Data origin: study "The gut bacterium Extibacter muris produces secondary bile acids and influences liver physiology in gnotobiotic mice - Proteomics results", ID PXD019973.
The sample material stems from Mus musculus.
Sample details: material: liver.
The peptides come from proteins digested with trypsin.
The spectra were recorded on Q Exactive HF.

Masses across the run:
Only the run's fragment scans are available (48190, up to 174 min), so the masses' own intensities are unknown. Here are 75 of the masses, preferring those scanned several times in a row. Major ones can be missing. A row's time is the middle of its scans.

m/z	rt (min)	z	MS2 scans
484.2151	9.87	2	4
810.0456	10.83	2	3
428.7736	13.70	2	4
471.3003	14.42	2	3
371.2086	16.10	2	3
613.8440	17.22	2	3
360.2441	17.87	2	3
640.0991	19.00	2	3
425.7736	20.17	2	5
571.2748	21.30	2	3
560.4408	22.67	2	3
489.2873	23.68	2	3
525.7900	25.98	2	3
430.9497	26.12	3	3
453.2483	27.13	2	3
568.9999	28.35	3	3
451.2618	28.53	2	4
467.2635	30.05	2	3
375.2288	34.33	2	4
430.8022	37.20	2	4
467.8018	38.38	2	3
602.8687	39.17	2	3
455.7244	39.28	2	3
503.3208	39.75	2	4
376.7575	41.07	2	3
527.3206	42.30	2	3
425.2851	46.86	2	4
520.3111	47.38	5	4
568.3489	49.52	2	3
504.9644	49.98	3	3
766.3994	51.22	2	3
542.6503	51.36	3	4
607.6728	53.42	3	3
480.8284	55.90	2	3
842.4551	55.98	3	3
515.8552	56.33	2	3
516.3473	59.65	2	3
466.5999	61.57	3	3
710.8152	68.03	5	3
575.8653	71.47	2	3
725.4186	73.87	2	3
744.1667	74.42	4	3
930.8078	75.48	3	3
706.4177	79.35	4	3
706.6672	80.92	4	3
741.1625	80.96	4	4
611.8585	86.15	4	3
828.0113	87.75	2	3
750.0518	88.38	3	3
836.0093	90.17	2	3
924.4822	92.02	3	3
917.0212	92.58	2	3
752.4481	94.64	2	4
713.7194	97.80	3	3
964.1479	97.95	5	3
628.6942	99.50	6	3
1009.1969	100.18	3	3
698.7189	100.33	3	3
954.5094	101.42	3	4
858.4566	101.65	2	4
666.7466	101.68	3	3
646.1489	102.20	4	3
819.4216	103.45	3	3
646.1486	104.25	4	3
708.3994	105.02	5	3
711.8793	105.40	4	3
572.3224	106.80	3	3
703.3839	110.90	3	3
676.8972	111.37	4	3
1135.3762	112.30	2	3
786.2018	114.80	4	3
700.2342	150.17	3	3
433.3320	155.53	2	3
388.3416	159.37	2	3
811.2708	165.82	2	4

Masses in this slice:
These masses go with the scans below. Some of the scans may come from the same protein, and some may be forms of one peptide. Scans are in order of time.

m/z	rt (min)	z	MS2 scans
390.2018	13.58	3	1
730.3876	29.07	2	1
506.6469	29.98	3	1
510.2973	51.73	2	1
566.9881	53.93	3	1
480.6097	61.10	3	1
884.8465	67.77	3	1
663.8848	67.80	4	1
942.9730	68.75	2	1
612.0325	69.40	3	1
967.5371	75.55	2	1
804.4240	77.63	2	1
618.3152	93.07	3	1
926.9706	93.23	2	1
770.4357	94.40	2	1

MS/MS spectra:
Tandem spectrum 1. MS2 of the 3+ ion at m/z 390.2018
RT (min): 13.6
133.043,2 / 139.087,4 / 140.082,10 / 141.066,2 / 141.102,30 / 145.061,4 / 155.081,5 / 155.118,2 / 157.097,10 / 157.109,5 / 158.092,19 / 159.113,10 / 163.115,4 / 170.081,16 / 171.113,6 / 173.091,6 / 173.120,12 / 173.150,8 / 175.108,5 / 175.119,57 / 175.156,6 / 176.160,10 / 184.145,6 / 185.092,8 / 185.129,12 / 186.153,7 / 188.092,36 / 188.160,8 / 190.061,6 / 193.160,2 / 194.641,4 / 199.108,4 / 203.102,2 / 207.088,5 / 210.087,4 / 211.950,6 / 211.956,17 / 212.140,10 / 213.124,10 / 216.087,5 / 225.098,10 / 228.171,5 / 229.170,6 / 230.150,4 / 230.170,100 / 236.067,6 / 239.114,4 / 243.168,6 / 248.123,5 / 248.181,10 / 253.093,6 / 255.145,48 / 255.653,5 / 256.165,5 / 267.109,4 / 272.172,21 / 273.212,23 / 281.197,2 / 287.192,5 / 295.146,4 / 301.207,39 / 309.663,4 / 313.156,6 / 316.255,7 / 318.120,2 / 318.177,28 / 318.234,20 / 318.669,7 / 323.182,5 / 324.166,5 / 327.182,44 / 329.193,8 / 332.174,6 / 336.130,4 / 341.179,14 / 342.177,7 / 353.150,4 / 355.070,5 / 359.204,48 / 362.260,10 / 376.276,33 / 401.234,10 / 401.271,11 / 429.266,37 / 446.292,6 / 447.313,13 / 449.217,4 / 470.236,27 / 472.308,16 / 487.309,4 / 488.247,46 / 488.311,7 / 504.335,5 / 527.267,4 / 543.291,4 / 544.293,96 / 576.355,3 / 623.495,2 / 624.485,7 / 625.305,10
Leading candidate: [+229.1629]-AQDHESPR
Est. probability: 99%
Alternative assignments: none close
Peak assignments: 175.119 [y1 +R], 272.172 [y2 +P], 359.204 [y3 +S], 488.247 [y4 +E], 625.305 [y5 +H], 313.156 [y5++], 301.207 [b1 +[+229.1629]-A], 429.266 [b2 +Q], 544.293 [b3 +D], 341.179 [b4++ +H], 449.217 [b6++ +ES], 157.109 [y1-H2O], 158.092 [y1-NH3], 255.145 [y2-NH3], 342.177 [y3-NH3], 470.236 [y4-H2O], 527.267 [b3-NH3], 332.174 [b4-H2O++], 273.212 [a1], 401.271 [a2], 157.097 [internal SP-CO], 185.092 [internal SP], 225.098 [internal DH-CO], 239.114 [internal HE-CO], 253.093 [internal DH], 267.109 [internal HE], 230.170 [tag ion]

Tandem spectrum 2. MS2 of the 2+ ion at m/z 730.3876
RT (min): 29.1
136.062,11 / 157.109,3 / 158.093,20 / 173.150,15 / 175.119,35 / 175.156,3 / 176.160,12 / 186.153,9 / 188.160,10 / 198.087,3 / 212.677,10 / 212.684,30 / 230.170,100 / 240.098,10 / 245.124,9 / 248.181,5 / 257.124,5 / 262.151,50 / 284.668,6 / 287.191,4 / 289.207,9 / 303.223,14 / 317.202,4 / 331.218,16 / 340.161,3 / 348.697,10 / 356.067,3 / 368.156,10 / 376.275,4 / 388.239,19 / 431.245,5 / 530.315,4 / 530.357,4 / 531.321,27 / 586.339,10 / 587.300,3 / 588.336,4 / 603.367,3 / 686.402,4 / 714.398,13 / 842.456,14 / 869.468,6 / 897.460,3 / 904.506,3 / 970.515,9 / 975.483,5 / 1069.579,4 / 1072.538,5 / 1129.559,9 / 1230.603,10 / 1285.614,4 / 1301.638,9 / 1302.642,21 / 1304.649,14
Leading candidate: [+229.1629]-TGPTQQQVESR
Est. probability: 99%
Alternative assignments: none close
Peak assignments: 175.119 [y1 +R], 262.151 [y2 +S], 975.483 [y8], 1072.538 [y9 +P], 1129.559 [y10 +G], 331.218 [b1 +[+229.1629]-T], 388.239 [b2 +G], 586.339 [b4 +PT], 714.398 [b5 +Q], 842.456 [b6 +Q], 970.515 [b7 +Q], 1069.579 [b8 +V], 157.109 [y1-H2O], 158.093 [y1-NH3], 245.124 [y2-NH3], 303.223 [a1], 686.402 [a5], 230.170 [tag ion]

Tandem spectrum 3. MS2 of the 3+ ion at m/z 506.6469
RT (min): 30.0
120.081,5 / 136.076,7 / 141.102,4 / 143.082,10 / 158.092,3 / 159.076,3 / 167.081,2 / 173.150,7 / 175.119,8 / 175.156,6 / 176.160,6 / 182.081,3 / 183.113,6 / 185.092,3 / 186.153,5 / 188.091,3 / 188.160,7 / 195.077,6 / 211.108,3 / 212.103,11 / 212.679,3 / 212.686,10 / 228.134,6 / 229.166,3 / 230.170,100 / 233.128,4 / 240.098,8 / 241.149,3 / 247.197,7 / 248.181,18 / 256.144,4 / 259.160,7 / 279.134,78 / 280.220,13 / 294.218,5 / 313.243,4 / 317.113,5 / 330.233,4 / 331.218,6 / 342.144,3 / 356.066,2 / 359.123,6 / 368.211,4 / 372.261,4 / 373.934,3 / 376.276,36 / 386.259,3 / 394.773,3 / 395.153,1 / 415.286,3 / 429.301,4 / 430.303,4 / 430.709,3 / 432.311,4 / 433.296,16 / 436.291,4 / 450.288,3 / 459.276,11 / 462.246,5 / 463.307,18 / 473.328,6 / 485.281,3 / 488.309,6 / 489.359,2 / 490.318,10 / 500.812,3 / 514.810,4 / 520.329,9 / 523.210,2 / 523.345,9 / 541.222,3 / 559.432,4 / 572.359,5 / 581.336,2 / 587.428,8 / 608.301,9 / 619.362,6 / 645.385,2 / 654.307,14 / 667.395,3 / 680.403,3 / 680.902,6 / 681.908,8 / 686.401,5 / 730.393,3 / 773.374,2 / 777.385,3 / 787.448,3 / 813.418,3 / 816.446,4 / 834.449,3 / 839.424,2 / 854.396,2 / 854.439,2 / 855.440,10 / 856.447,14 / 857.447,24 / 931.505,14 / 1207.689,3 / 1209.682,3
Leading candidate: [+229.1629]-K[+229.1629]PSQEGGK[+229.1629]
Est. probability: 99%
Alternative assignments: none close
Peak assignments: 376.276 [y1 +K[+229.1629]], 433.296 [y2 +G], 490.318 [y3 +G], 619.362 [y4 +E], 834.449 [y6 +SQ], 931.505 [y7 +P], 587.428 [b1 +[+229.1629]-K[+229.1629]], 294.218 [b1++], 386.259 [b3++ +PS], 450.288 [b4++ +Q], 514.810 [b5++ +E], 415.286 [y2-H2O], 730.393 [y5-NH3], 816.446 [y6-H2O], 559.432 [a1], 230.170 [tag ion]

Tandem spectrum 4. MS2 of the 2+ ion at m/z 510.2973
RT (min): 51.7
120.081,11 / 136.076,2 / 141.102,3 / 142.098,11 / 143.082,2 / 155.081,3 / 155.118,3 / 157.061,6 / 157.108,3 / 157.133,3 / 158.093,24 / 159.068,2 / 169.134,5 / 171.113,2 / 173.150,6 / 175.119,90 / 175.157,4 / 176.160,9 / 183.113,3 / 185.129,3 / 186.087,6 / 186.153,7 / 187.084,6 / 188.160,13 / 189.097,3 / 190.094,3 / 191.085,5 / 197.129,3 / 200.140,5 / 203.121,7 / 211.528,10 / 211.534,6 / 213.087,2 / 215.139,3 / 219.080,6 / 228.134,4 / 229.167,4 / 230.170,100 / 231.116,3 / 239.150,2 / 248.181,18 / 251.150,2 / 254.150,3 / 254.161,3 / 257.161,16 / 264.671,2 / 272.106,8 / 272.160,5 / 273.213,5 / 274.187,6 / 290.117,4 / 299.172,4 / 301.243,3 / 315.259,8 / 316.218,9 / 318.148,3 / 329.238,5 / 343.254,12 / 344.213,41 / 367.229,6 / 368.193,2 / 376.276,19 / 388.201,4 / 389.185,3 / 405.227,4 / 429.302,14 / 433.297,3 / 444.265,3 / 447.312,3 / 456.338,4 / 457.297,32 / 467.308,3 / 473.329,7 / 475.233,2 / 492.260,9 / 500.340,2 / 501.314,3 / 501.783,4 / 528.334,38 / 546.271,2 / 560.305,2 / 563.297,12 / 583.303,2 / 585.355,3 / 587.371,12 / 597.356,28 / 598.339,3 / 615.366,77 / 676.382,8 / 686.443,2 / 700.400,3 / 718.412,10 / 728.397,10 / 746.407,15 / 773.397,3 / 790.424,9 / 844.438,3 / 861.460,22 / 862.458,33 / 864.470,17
Leading candidate: [+229.1629]-NIASMVR
Est. probability: 99%
Alternative assignments: none close
Peak assignments: 175.119 [y1 +R], 274.187 [y2 +V], 405.227 [y3 +M], 492.260 [y4 +S], 563.297 [y5 +A], 676.382 [y6 +I], 344.213 [b1 +[+229.1629]-N], 457.297 [b2 +I], 528.334 [b3 +A], 615.366 [b4 +S], 746.407 [b5 +M], 157.108 [y1-H2O], 158.093 [y1-NH3], 257.161 [y2-NH3], 388.201 [y3-NH3], 475.233 [y4-NH3], 546.271 [y5-NH3], 597.356 [b4-H2O], 598.339 [b4-NH3], 728.397 [b5-H2O], 316.218 [a1], 429.302 [a2], 500.340 [a3], 587.371 [a4], 718.412 [a5], 501.783 [prec-NH3++], 157.133 [internal IA-CO], 185.129 [internal IA], 191.085 [internal SM-CO], 203.121 [internal MV-CO], 219.080 [internal SM], 231.116 [internal MV], 254.150 [internal IAS-H2O], 272.106 [internal ASM-H2O], 272.160 [internal IAS], 290.117 [internal ASM], 318.148 [internal SMV], 389.185 [internal ASMV], 230.170 [tag ion]

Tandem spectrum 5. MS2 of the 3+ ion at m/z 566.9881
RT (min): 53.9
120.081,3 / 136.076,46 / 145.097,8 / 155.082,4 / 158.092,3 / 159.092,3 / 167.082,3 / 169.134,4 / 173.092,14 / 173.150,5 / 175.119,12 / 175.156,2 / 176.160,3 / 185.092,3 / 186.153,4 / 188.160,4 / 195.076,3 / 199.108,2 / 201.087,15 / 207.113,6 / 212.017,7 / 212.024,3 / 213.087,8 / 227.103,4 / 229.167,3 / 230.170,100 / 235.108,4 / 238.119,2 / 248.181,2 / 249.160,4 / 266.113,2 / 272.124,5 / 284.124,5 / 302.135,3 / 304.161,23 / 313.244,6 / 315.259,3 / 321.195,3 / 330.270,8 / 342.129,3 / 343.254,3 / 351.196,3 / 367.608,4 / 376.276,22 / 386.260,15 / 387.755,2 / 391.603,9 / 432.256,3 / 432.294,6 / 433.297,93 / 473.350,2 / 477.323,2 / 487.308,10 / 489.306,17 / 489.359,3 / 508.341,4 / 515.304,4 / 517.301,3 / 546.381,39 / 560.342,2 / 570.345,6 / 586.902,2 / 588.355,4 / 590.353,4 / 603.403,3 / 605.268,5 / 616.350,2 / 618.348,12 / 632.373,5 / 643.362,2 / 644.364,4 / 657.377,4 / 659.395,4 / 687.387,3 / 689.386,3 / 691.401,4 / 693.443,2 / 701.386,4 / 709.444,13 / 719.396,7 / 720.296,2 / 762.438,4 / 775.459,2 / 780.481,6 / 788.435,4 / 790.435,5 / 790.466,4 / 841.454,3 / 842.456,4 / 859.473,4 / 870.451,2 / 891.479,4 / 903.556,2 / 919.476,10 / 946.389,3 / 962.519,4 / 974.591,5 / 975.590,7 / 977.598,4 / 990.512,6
Leading candidate: MK[+229.1629]ETAEAYLGK[+229.1629]
Est. probability: 99%
Alternative assignments: none close
Peak assignments: 376.276 [y1 +K[+229.1629]], 433.297 [y2 +G], 546.381 [y3 +L], 709.444 [y4 +Y], 780.481 [y5 +A], 489.306 [b2 +MK[+229.1629]], 618.348 [b3 +E], 719.396 [b4 +T], 790.435 [b5 +A], 919.476 [b6 +E], 990.512 [b7 +A], 775.459 [y10-H2O++], 701.386 [b4-H2O], 351.196 [b4-H2O++], 590.353 [a3], 691.401 [a4], 762.438 [a5], 891.479 [a6], 962.519 [a7], 272.124 [internal AEA], 284.124 [internal ETA-H2O], 302.135 [internal ETA], 570.345 [internal K[+229.1629]ET-H2O], 588.355 [internal K[+229.1629]ET], 659.395 [internal K[+229.1629]ETA], 136.076 [imm Y], 230.170 [tag ion]

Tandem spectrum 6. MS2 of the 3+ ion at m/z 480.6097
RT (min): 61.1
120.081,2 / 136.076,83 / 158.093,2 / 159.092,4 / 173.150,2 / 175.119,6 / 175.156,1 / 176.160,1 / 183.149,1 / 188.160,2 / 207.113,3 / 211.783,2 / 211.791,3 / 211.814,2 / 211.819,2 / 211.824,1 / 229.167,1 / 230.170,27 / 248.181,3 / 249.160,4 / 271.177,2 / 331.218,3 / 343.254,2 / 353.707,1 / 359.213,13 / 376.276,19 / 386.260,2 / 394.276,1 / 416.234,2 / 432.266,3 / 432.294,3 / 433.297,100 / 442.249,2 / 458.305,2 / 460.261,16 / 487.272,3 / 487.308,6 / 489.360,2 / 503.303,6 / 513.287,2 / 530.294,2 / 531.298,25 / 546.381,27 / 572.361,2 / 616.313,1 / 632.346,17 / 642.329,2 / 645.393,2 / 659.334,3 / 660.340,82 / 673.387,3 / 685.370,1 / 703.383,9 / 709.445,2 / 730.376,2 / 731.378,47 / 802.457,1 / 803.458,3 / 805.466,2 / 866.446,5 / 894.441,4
Relative to scan 5, this peptide measures about 259.14 Da lighter. The peaks in common include scan 5's y1, y2, y3 and y4. Shifted by that mass: that scan's b3 to 359.213 (b1 here), b4 to 460.261 (b2 here), b5 to 531.298 (b3 here), b6 to 660.340 (b4 here), b7 to 731.378 (b5 here).
Leading candidate: [+229.1629]-ETAEAYLGK[+229.1629]
Est. probability: 99%
Alternative assignments: none close
Peak assignments: 376.276 [y1 +K[+229.1629]], 433.297 [y2 +G], 546.381 [y3 +L], 709.445 [y4 +Y], 359.213 [b1 +[+229.1629]-E], 460.261 [b2 +T], 531.298 [b3 +A], 660.340 [b4 +E], 731.378 [b5 +A], 894.441 [b6 +Y], 442.249 [b2-H2O], 513.287 [b3-H2O], 642.329 [b4-H2O], 331.218 [a1], 432.266 [a2], 503.303 [a3], 632.346 [a4], 703.383 [a5], 866.446 [a6], 136.076 [imm Y], 230.170 [tag ion]

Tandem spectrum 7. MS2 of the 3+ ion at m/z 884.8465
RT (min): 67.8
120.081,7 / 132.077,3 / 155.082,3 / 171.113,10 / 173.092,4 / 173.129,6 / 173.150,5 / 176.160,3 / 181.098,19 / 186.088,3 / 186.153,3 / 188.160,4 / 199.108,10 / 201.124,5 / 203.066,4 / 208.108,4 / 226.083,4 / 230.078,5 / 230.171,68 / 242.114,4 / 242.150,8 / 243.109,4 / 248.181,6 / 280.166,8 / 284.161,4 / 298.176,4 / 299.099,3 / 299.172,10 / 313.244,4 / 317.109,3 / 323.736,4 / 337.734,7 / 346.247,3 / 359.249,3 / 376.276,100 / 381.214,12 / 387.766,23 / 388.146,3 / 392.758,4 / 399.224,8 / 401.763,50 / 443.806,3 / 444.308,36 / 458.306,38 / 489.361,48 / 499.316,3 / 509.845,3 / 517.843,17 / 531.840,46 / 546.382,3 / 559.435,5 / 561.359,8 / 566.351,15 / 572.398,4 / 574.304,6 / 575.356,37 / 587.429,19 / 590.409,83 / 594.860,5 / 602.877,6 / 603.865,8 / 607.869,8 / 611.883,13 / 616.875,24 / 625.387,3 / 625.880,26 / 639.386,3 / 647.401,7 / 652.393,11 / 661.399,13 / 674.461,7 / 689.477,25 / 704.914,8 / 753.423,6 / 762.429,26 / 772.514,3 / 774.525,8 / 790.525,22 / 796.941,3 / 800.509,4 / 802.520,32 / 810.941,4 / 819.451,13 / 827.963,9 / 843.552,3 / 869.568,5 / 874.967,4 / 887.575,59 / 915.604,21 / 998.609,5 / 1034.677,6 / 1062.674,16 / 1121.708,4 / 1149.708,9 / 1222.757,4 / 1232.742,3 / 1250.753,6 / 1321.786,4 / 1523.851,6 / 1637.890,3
Leading candidate: [+229.1629]-K[+229.1629]SQIFSTASDNQPTVTIK[+229.1629]
Est. probability: 99%
Alternative assignments: none close
Peak assignments: 376.276 [y1 +K[+229.1629]], 489.361 [y2 +I], 590.409 [y3 +T], 689.477 [y4 +V], 790.525 [y5 +T], 887.575 [y6 +P], 587.429 [b1 +[+229.1629]-K[+229.1629]], 674.461 [b2 +S], 337.734 [b2++], 802.520 [b3 +Q], 401.763 [b3++], 915.604 [b4 +I], 458.306 [b4++], 1062.674 [b5 +F], 531.840 [b5++], 1149.708 [b6 +S], 575.356 [b6++], 1250.753 [b7 +T], 625.880 [b7++], 1321.786 [b8 +A], 661.399 [b8++], 704.914 [b9++ +S], 1523.851 [b10 +D], 762.429 [b10++], 1637.890 [b11 +N], 819.451 [b11++], 359.249 [y1-NH3], 572.398 [y3-H2O], 772.514 [y5-H2O], 869.568 [y6-H2O], 998.609 [y7-NH3], 499.316 [y7-H2O++], 392.758 [b3-H2O++], 566.351 [b6-H2O++], 1232.742 [b7-H2O], 616.875 [b7-H2O++], 652.393 [b8-H2O++], 753.423 [b10-H2O++], 810.941 [b11-NH3++], 874.967 [b12-NH3++], 559.435 [a1], 774.525 [a3], 1034.677 [a5], 1121.708 [a6], 1222.757 [a7], 155.082 [internal TA-H2O], 171.113 [internal PT-CO], 173.092 [internal TA], 173.129 [internal TV-CO], 181.098 [internal PT-H2O], 199.108 [internal PT], 201.124 [internal TV], 203.066 [internal SD], 230.078 [internal DN], 242.150 [internal QI], 243.109 [internal NQ], 280.166 [internal PTV-H2O], 298.176 [internal PTV], 299.099 [internal SDN-H2O], 317.109 [internal SDN], 388.146 [internal ASDN], 399.224 [internal PTVT], 120.081 [imm F], 230.171 [tag ion]

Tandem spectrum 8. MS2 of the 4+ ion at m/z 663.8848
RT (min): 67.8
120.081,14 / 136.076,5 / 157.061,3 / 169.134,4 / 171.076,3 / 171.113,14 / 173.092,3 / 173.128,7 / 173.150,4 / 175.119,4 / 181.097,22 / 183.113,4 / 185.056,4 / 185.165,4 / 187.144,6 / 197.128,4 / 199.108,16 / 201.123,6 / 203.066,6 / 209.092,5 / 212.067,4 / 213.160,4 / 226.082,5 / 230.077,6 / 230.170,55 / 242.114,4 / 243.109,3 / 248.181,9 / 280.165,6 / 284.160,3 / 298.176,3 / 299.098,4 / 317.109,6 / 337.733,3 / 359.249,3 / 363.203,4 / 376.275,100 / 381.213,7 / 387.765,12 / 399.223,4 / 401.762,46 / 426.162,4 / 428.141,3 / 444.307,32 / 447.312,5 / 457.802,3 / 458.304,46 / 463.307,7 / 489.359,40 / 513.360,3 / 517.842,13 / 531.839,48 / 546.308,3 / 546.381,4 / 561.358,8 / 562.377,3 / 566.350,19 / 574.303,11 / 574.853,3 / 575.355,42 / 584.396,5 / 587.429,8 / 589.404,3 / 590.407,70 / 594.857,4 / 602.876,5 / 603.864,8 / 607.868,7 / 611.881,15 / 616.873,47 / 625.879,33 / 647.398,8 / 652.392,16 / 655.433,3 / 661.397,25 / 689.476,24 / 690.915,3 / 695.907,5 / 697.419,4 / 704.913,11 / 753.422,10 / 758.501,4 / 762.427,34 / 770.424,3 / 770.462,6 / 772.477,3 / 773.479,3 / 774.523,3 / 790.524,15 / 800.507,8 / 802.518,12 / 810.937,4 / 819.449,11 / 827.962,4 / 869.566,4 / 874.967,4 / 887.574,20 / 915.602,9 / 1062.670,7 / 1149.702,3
The same neutral mass as scan 7, in a different charge state and at about the same time. The peaks in common include that scan's b10++, b11++, y1, y2, y3, y4, y5 and y6.
Leading candidate: [+229.1629]-K[+229.1629]SQIFSTASDNQPTVTIK[+229.1629]
Est. probability: 99%
Alternative assignments: none close
Peak assignments: 376.275 [y1 +K[+229.1629]], 489.359 [y2 +I], 590.407 [y3 +T], 689.476 [y4 +V], 790.524 [y5 +T], 887.574 [y6 +P], 587.429 [b1 +[+229.1629]-K[+229.1629]], 337.733 [b2++ +S], 802.518 [b3 +Q], 401.762 [b3++], 915.602 [b4 +I], 458.304 [b4++], 1062.670 [b5 +F], 531.839 [b5++], 1149.702 [b6 +S], 575.355 [b6++], 625.879 [b7++ +T], 661.397 [b8++ +A], 704.913 [b9++ +S], 762.427 [b10++ +D], 819.449 [b11++ +N], 359.249 [y1-NH3], 869.566 [y6-H2O], 566.350 [b6-H2O++], 616.873 [b7-H2O++], 652.392 [b8-H2O++], 695.907 [b9-H2O++], 753.422 [b10-H2O++], 810.937 [b11-NH3++], 874.967 [b12-NH3++], 774.523 [a3], 171.113 [internal PT-CO], 173.092 [internal TA], 173.128 [internal TV-CO], 181.097 [internal PT-H2O], 183.113 [internal TV-H2O], 185.056 [internal SD-H2O], 199.108 [internal PT], 201.123 [internal TV], 203.066 [internal SD], 230.077 [internal DN], 243.109 [internal NQ], 280.165 [internal PTV-H2O], 298.176 [internal PTV], 299.098 [internal SDN-H2O], 317.109 [internal SDN], 399.223 [internal PTVT], 120.081 [imm F], 230.170 [tag ion]

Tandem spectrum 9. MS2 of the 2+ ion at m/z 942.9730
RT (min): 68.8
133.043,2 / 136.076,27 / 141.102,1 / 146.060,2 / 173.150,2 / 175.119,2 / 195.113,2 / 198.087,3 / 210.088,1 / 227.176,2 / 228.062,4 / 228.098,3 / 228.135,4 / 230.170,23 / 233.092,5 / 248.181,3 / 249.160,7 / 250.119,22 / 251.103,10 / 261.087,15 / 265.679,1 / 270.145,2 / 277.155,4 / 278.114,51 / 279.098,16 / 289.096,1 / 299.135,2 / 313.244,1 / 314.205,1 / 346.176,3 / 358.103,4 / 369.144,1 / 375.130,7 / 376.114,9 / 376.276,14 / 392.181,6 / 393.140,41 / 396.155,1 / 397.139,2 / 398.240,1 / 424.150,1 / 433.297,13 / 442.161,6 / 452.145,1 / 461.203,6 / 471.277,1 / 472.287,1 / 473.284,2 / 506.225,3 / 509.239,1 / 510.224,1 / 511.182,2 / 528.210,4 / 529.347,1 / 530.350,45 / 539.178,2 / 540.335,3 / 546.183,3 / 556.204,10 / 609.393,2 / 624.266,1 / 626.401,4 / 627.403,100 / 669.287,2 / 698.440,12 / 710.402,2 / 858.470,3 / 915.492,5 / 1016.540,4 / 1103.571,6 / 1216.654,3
Leading candidate: NYDYILSTGC[+57.0215]APPGK[+229.1629]
Est. probability: 99%
Alternative assignments: none close
Peak assignments: 376.276 [y1 +K[+229.1629]], 433.297 [y2 +G], 530.350 [y3 +P], 627.403 [y4 +P], 698.440 [y5 +A], 858.470 [y6 +C[+57.0215]], 915.492 [y7 +G], 1016.540 [y8 +T], 1103.571 [y9 +S], 1216.654 [y10 +L], 278.114 [b2 +NY], 393.140 [b3 +D], 556.204 [b4 +Y], 669.287 [b5 +I], 609.393 [y4-H2O], 261.087 [b2-NH3], 375.130 [b3-H2O], 376.114 [b3-NH3], 539.178 [b4-NH3], 250.119 [a2], 528.210 [a4], 195.113 [internal PP], 227.176 [internal IL], 249.160 [internal YI-CO], 251.103 [internal YD-CO], 277.155 [internal YI], 279.098 [internal YD], 289.096 [internal GC[+57.0215]A], 314.205 [internal ILS], 392.181 [internal DYI], 442.161 [internal YDY], 133.043 [imm C(cam)], 136.076 [imm Y], 230.170 [tag ion]

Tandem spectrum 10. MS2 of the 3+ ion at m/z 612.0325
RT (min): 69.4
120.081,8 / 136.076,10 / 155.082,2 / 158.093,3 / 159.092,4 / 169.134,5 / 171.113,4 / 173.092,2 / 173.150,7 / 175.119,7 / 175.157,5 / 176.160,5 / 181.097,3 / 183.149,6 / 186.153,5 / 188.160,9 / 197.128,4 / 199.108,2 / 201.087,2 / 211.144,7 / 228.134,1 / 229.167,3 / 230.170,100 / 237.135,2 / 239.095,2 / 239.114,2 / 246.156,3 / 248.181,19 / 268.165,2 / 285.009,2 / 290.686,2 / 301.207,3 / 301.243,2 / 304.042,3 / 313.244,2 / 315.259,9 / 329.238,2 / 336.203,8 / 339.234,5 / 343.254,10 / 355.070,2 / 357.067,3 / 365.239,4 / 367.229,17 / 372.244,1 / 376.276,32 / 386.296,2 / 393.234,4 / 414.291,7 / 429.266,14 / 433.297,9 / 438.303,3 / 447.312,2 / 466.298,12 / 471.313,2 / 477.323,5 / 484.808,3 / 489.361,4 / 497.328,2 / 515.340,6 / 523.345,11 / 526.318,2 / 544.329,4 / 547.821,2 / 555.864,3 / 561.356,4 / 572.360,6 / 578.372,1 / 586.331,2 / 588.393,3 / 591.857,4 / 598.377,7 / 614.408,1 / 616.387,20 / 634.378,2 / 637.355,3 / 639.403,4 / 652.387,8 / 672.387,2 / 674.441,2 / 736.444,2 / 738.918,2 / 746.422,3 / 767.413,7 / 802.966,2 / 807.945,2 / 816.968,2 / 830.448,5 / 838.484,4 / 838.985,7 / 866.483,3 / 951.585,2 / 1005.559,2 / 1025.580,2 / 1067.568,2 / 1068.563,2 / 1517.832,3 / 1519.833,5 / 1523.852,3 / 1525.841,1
Leading candidate: [+229.1629]-LATTPVRVDEFK[+229.1629]
Est. probability: 99%
Alternative assignments: none close
Peak assignments: 376.276 [y1 +K[+229.1629]], 523.345 [y2 +F], 652.387 [y3 +E], 767.413 [y4 +D], 866.483 [y5 +V], 746.422 [y11++], 343.254 [b1 +[+229.1629]-L], 414.291 [b2 +A], 515.340 [b3 +T], 616.387 [b4 +T], 484.808 [b7++ +PVR], 591.857 [b9++ +VD], 634.378 [y3-H2O], 1005.559 [y6-NH3], 497.328 [b3-H2O], 598.377 [b4-H2O], 951.585 [b7-NH3], 315.259 [a1], 386.296 [a2], 588.393 [a4], 120.081 [imm F], 230.170 [tag ion]

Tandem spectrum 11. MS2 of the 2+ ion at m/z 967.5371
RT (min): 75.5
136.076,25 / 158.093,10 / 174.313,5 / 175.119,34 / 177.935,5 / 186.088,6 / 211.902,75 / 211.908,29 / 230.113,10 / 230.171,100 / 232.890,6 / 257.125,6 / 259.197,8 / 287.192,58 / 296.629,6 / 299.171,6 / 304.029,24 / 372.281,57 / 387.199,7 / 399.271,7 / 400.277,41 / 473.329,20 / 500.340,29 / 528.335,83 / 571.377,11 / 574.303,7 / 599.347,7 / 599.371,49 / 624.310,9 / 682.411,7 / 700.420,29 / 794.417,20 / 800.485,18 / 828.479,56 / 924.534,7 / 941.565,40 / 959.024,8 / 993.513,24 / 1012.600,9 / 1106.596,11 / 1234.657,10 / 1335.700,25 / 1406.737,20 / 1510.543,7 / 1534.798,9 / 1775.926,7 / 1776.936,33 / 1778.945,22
Leading candidate: [+229.1629]-GLQATQLAQGLGYTGAR
Est. probability: 99%
Alternative assignments: none close
Peak assignments: 175.119 [y1 +R], 624.310 [y6], 794.417 [y8 +GL], 993.513 [y10 +AQ], 1106.596 [y11 +L], 1234.657 [y12 +Q], 1335.700 [y13 +T], 1406.737 [y14 +A], 1534.798 [y15 +Q], 287.192 [b1 +[+229.1629]-G], 400.277 [b2 +L], 528.335 [b3 +Q], 599.371 [b4 +A], 700.420 [b5 +T], 828.479 [b6 +Q], 941.565 [b7 +L], 1012.600 [b8 +A], 158.093 [y1-NH3], 387.199 [y4-NH3], 682.411 [b5-H2O], 924.534 [b7-NH3], 259.197 [a1], 372.281 [a2], 500.340 [a3], 571.377 [a4], 800.485 [a6], 959.024 [prec-NH3++], 186.088 [internal QG], 230.113 [internal TQ], 257.125 [internal AQG], 299.171 [internal QGL], 136.076 [imm Y], 230.171 [tag ion]

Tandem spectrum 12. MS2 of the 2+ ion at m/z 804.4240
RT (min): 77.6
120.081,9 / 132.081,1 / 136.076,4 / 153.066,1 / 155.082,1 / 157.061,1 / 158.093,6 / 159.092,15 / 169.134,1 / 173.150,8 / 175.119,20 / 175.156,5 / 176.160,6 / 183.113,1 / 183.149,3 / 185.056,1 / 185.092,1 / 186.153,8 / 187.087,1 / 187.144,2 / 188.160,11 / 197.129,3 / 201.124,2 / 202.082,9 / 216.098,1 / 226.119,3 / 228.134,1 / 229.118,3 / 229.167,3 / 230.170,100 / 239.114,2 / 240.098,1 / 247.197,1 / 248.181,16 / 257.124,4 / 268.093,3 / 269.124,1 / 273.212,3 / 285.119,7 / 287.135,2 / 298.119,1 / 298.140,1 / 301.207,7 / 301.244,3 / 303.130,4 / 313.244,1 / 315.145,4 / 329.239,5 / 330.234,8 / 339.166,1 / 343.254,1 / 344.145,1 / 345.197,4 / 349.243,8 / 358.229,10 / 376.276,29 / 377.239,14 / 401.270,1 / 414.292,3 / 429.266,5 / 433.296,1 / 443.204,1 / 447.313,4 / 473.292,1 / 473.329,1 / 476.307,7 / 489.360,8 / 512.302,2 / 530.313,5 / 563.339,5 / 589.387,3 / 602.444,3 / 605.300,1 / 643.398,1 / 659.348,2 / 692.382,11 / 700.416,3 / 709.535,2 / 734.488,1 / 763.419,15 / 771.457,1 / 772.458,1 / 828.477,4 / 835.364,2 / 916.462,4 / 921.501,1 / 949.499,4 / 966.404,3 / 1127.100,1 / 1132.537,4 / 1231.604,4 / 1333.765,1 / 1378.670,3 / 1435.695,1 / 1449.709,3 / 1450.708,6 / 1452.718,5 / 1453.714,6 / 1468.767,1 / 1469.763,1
Leading candidate: [+229.1629]-FVSEAWQQVER
Est. probability: 99%
Alternative assignments: none close
Peak assignments: 175.119 [y1 +R], 659.348 [y5], 916.462 [y7 +AW], 1132.537 [y9 +SE], 1231.604 [y10 +V], 377.239 [b1 +[+229.1629]-F], 476.307 [b2 +V], 563.339 [b3 +S], 692.382 [b4 +E], 763.419 [b5 +A], 949.499 [b6 +W], 158.093 [y1-NH3], 287.135 [y2-NH3], 349.243 [a1], 921.501 [a6], 443.204 [internal WQQ], 120.081 [imm F], 159.092 [imm W], 230.170 [tag ion]

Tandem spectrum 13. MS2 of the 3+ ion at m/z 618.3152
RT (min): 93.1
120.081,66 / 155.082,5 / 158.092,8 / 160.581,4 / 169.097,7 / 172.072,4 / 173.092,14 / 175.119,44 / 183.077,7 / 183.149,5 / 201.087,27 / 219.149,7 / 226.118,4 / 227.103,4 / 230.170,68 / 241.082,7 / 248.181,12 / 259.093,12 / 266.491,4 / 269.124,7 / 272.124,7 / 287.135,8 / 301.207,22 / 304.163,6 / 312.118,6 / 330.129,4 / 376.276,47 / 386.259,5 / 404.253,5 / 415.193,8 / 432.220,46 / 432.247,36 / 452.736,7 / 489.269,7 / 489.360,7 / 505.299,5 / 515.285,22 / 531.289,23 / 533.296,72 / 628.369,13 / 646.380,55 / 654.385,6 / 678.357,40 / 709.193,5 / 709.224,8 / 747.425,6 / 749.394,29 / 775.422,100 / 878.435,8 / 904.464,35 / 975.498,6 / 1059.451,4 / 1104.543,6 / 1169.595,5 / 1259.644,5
Leading candidate: [+229.1629]-AMTLEEAEAFVGAER
Est. probability: 99%
Alternative assignments: none close
Peak assignments: 175.119 [y1 +R], 304.163 [y2 +E], 432.220 [y4 +GA], 531.289 [y5 +V], 678.357 [y6 +F], 749.394 [y7 +A], 878.435 [y8 +E], 301.207 [b1 +[+229.1629]-A], 432.247 [b2 +M], 533.296 [b3 +T], 646.380 [b4 +L], 775.422 [b5 +E], 904.464 [b6 +E], 975.498 [b7 +A], 1104.543 [b8 +E], 158.092 [y1-NH3], 287.135 [y2-NH3], 415.193 [y4-NH3], 515.285 [b3-H2O], 628.369 [b4-H2O], 404.253 [a2], 505.299 [a3], 747.425 [a5], 173.092 [internal EA-CO], 183.077 [internal EA-H2O], 201.087 [internal EA], 241.082 [internal EE-H2O], 259.093 [internal EE], 272.124 [internal AEA], 312.118 [internal EEA-H2O], 330.129 [internal EEA], 120.081 [imm F], 230.170 [tag ion]

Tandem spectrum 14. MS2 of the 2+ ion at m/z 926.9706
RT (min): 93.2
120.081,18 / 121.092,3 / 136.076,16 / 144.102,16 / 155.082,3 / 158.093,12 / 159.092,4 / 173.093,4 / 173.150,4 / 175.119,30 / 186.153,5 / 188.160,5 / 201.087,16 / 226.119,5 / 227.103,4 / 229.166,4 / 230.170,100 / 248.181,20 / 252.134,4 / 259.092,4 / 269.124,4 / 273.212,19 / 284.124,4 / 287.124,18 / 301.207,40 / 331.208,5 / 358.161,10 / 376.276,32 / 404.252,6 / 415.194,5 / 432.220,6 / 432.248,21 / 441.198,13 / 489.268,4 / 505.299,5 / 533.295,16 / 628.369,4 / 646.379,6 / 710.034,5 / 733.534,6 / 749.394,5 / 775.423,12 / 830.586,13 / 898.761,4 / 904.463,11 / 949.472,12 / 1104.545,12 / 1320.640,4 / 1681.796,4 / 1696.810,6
The same neutral mass as scan 13, in a different charge state and at about the same time. The peaks in common include that scan's b3, b4, b5, b6, b8, y1, y4 and y7.
Leading candidate: [+229.1629]-AMTLEEAEAFVGAER
Est. probability: 99%
Alternative assignments: none close
Peak assignments: 175.119 [y1 +R], 432.220 [y4 +GAE], 749.394 [y7 +AFV], 949.472 [y9 +AE], 1320.640 [y12 +LEE], 301.207 [b1 +[+229.1629]-A], 432.248 [b2 +M], 533.295 [b3 +T], 646.379 [b4 +L], 775.423 [b5 +E], 904.463 [b6 +E], 1104.545 [b8 +AE], 158.093 [y1-NH3], 415.194 [y4-NH3], 628.369 [b4-H2O], 273.212 [a1], 404.252 [a2], 505.299 [a3], 173.093 [internal EA-CO], 201.087 [internal EA], 259.092 [internal EE], 120.081 [imm F], 230.170 [tag ion]

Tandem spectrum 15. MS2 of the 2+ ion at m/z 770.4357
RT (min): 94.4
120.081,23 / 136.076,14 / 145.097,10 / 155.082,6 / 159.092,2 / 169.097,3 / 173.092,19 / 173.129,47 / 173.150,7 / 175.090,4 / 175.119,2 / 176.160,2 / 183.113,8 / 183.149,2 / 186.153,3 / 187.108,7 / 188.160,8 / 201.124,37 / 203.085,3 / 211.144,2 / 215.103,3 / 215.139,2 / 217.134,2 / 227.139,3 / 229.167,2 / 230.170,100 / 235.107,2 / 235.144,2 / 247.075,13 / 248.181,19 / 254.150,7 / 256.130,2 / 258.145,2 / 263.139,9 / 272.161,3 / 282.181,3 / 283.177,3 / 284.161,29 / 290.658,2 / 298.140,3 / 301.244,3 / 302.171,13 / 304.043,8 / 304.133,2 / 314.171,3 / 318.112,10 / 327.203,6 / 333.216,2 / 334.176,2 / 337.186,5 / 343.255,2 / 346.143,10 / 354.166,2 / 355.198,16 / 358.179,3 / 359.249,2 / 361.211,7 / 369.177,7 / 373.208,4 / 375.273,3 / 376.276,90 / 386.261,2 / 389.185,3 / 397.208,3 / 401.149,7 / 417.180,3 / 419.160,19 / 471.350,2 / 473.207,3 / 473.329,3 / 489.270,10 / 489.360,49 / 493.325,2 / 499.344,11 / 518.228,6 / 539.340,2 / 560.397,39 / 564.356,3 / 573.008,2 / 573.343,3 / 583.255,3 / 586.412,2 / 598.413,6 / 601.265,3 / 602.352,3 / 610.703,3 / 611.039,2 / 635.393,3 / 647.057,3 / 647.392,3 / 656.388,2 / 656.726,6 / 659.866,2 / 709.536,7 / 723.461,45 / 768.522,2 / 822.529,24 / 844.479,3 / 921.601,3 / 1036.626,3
Leading candidate: TVTAMDVVYALK[+229.1629]
Est. probability: 99%
Alternative assignments: none close
Peak assignments: 376.276 [y1 +K[+229.1629]], 489.360 [y2 +L], 560.397 [y3 +A], 723.461 [y4 +Y], 822.529 [y5 +V], 921.601 [y6 +V], 1036.626 [y7 +D], 201.124 [b2 +TV], 302.171 [b3 +T], 373.208 [b4 +A], 359.249 [y1-NH3], 471.350 [y2-H2O], 183.113 [b2-H2O], 284.161 [b3-H2O], 355.198 [b4-H2O], 601.265 [b6-H2O], 173.129 [a2], 145.097 [internal TA-CO], 155.082 [internal TA-H2O], 173.092 [internal TA], 175.090 [internal AM-CO], 187.108 [internal DV-CO], 203.085 [internal AM], 215.103 [internal DV], 235.107 [internal YA], 235.144 [internal VY-CO], 247.075 [internal MD], 254.150 [internal VTA-H2O], 263.139 [internal VY], 272.161 [internal VTA], 304.133 [internal TAM], 314.171 [internal DVV], 318.112 [internal AMD], 334.176 [internal VYA], 346.143 [internal MDV], 417.180 [internal AMDV], 419.160 [internal TAMD], 136.076 [imm Y], 230.170 [tag ion]

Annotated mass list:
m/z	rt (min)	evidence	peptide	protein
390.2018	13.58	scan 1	[+229.1629]-AQDHESPR	a variant or close relative of Sorbs2
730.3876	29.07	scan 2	[+229.1629]-TGPTQQQVESR	Mcrip2
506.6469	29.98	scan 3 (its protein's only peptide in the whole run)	[+229.1629]-K[+229.1629]PSQEGGK[+229.1629]	Ubtf (rests on one peptide)
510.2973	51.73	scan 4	[+229.1629]-NIASMVR	Gnmt
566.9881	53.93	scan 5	MK[+229.1629]ETAEAYLGK[+229.1629]	Hspa5
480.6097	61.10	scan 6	[+229.1629]-ETAEAYLGK[+229.1629]	Hspa5
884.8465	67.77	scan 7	[+229.1629]-K[+229.1629]SQIFSTASDNQPTVTIK[+229.1629]	Hspa5
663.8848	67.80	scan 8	[+229.1629]-K[+229.1629]SQIFSTASDNQPTVTIK[+229.1629]	Hspa5
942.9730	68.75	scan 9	NYDYILSTGC[+57.0215]APPGK[+229.1629]	Gnmt
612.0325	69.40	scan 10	[+229.1629]-LATTPVRVDEFK[+229.1629]	Dmgdh
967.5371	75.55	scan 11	[+229.1629]-GLQATQLAQGLGYTGAR	Tstd1
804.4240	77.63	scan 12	[+229.1629]-FVSEAWQQVER	Mcrip2
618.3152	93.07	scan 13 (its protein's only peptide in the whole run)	[+229.1629]-AMTLEEAEAFVGAER	Plxnb2 (rests on one peptide)
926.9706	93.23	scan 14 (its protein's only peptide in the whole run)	[+229.1629]-AMTLEEAEAFVGAER	Plxnb2 (rests on one peptide)
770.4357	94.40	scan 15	TVTAMDVVYALK[+229.1629]	H4c1

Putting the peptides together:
- Scans 2 and 12: 2 peptides of MAPK regulated corepressor interacting protein 2 (Mcrip2, Q9CQB2). These scans cover residues 17-27 and 100-110 of its 160 residues.
- Scans 4 and 9: 2 peptides of Glycine N-methyltransferase (Gnmt, Q9QXF8). These scans cover residues 160-166 and 177-191 of its 293 residues.
- Scans 5, 6, 7 and 8: 3 peptides of Endoplasmic reticulum chaperone BiP (Hspa5, P20029). These scans cover residues 154-164 and 448-465 of its 655 residues.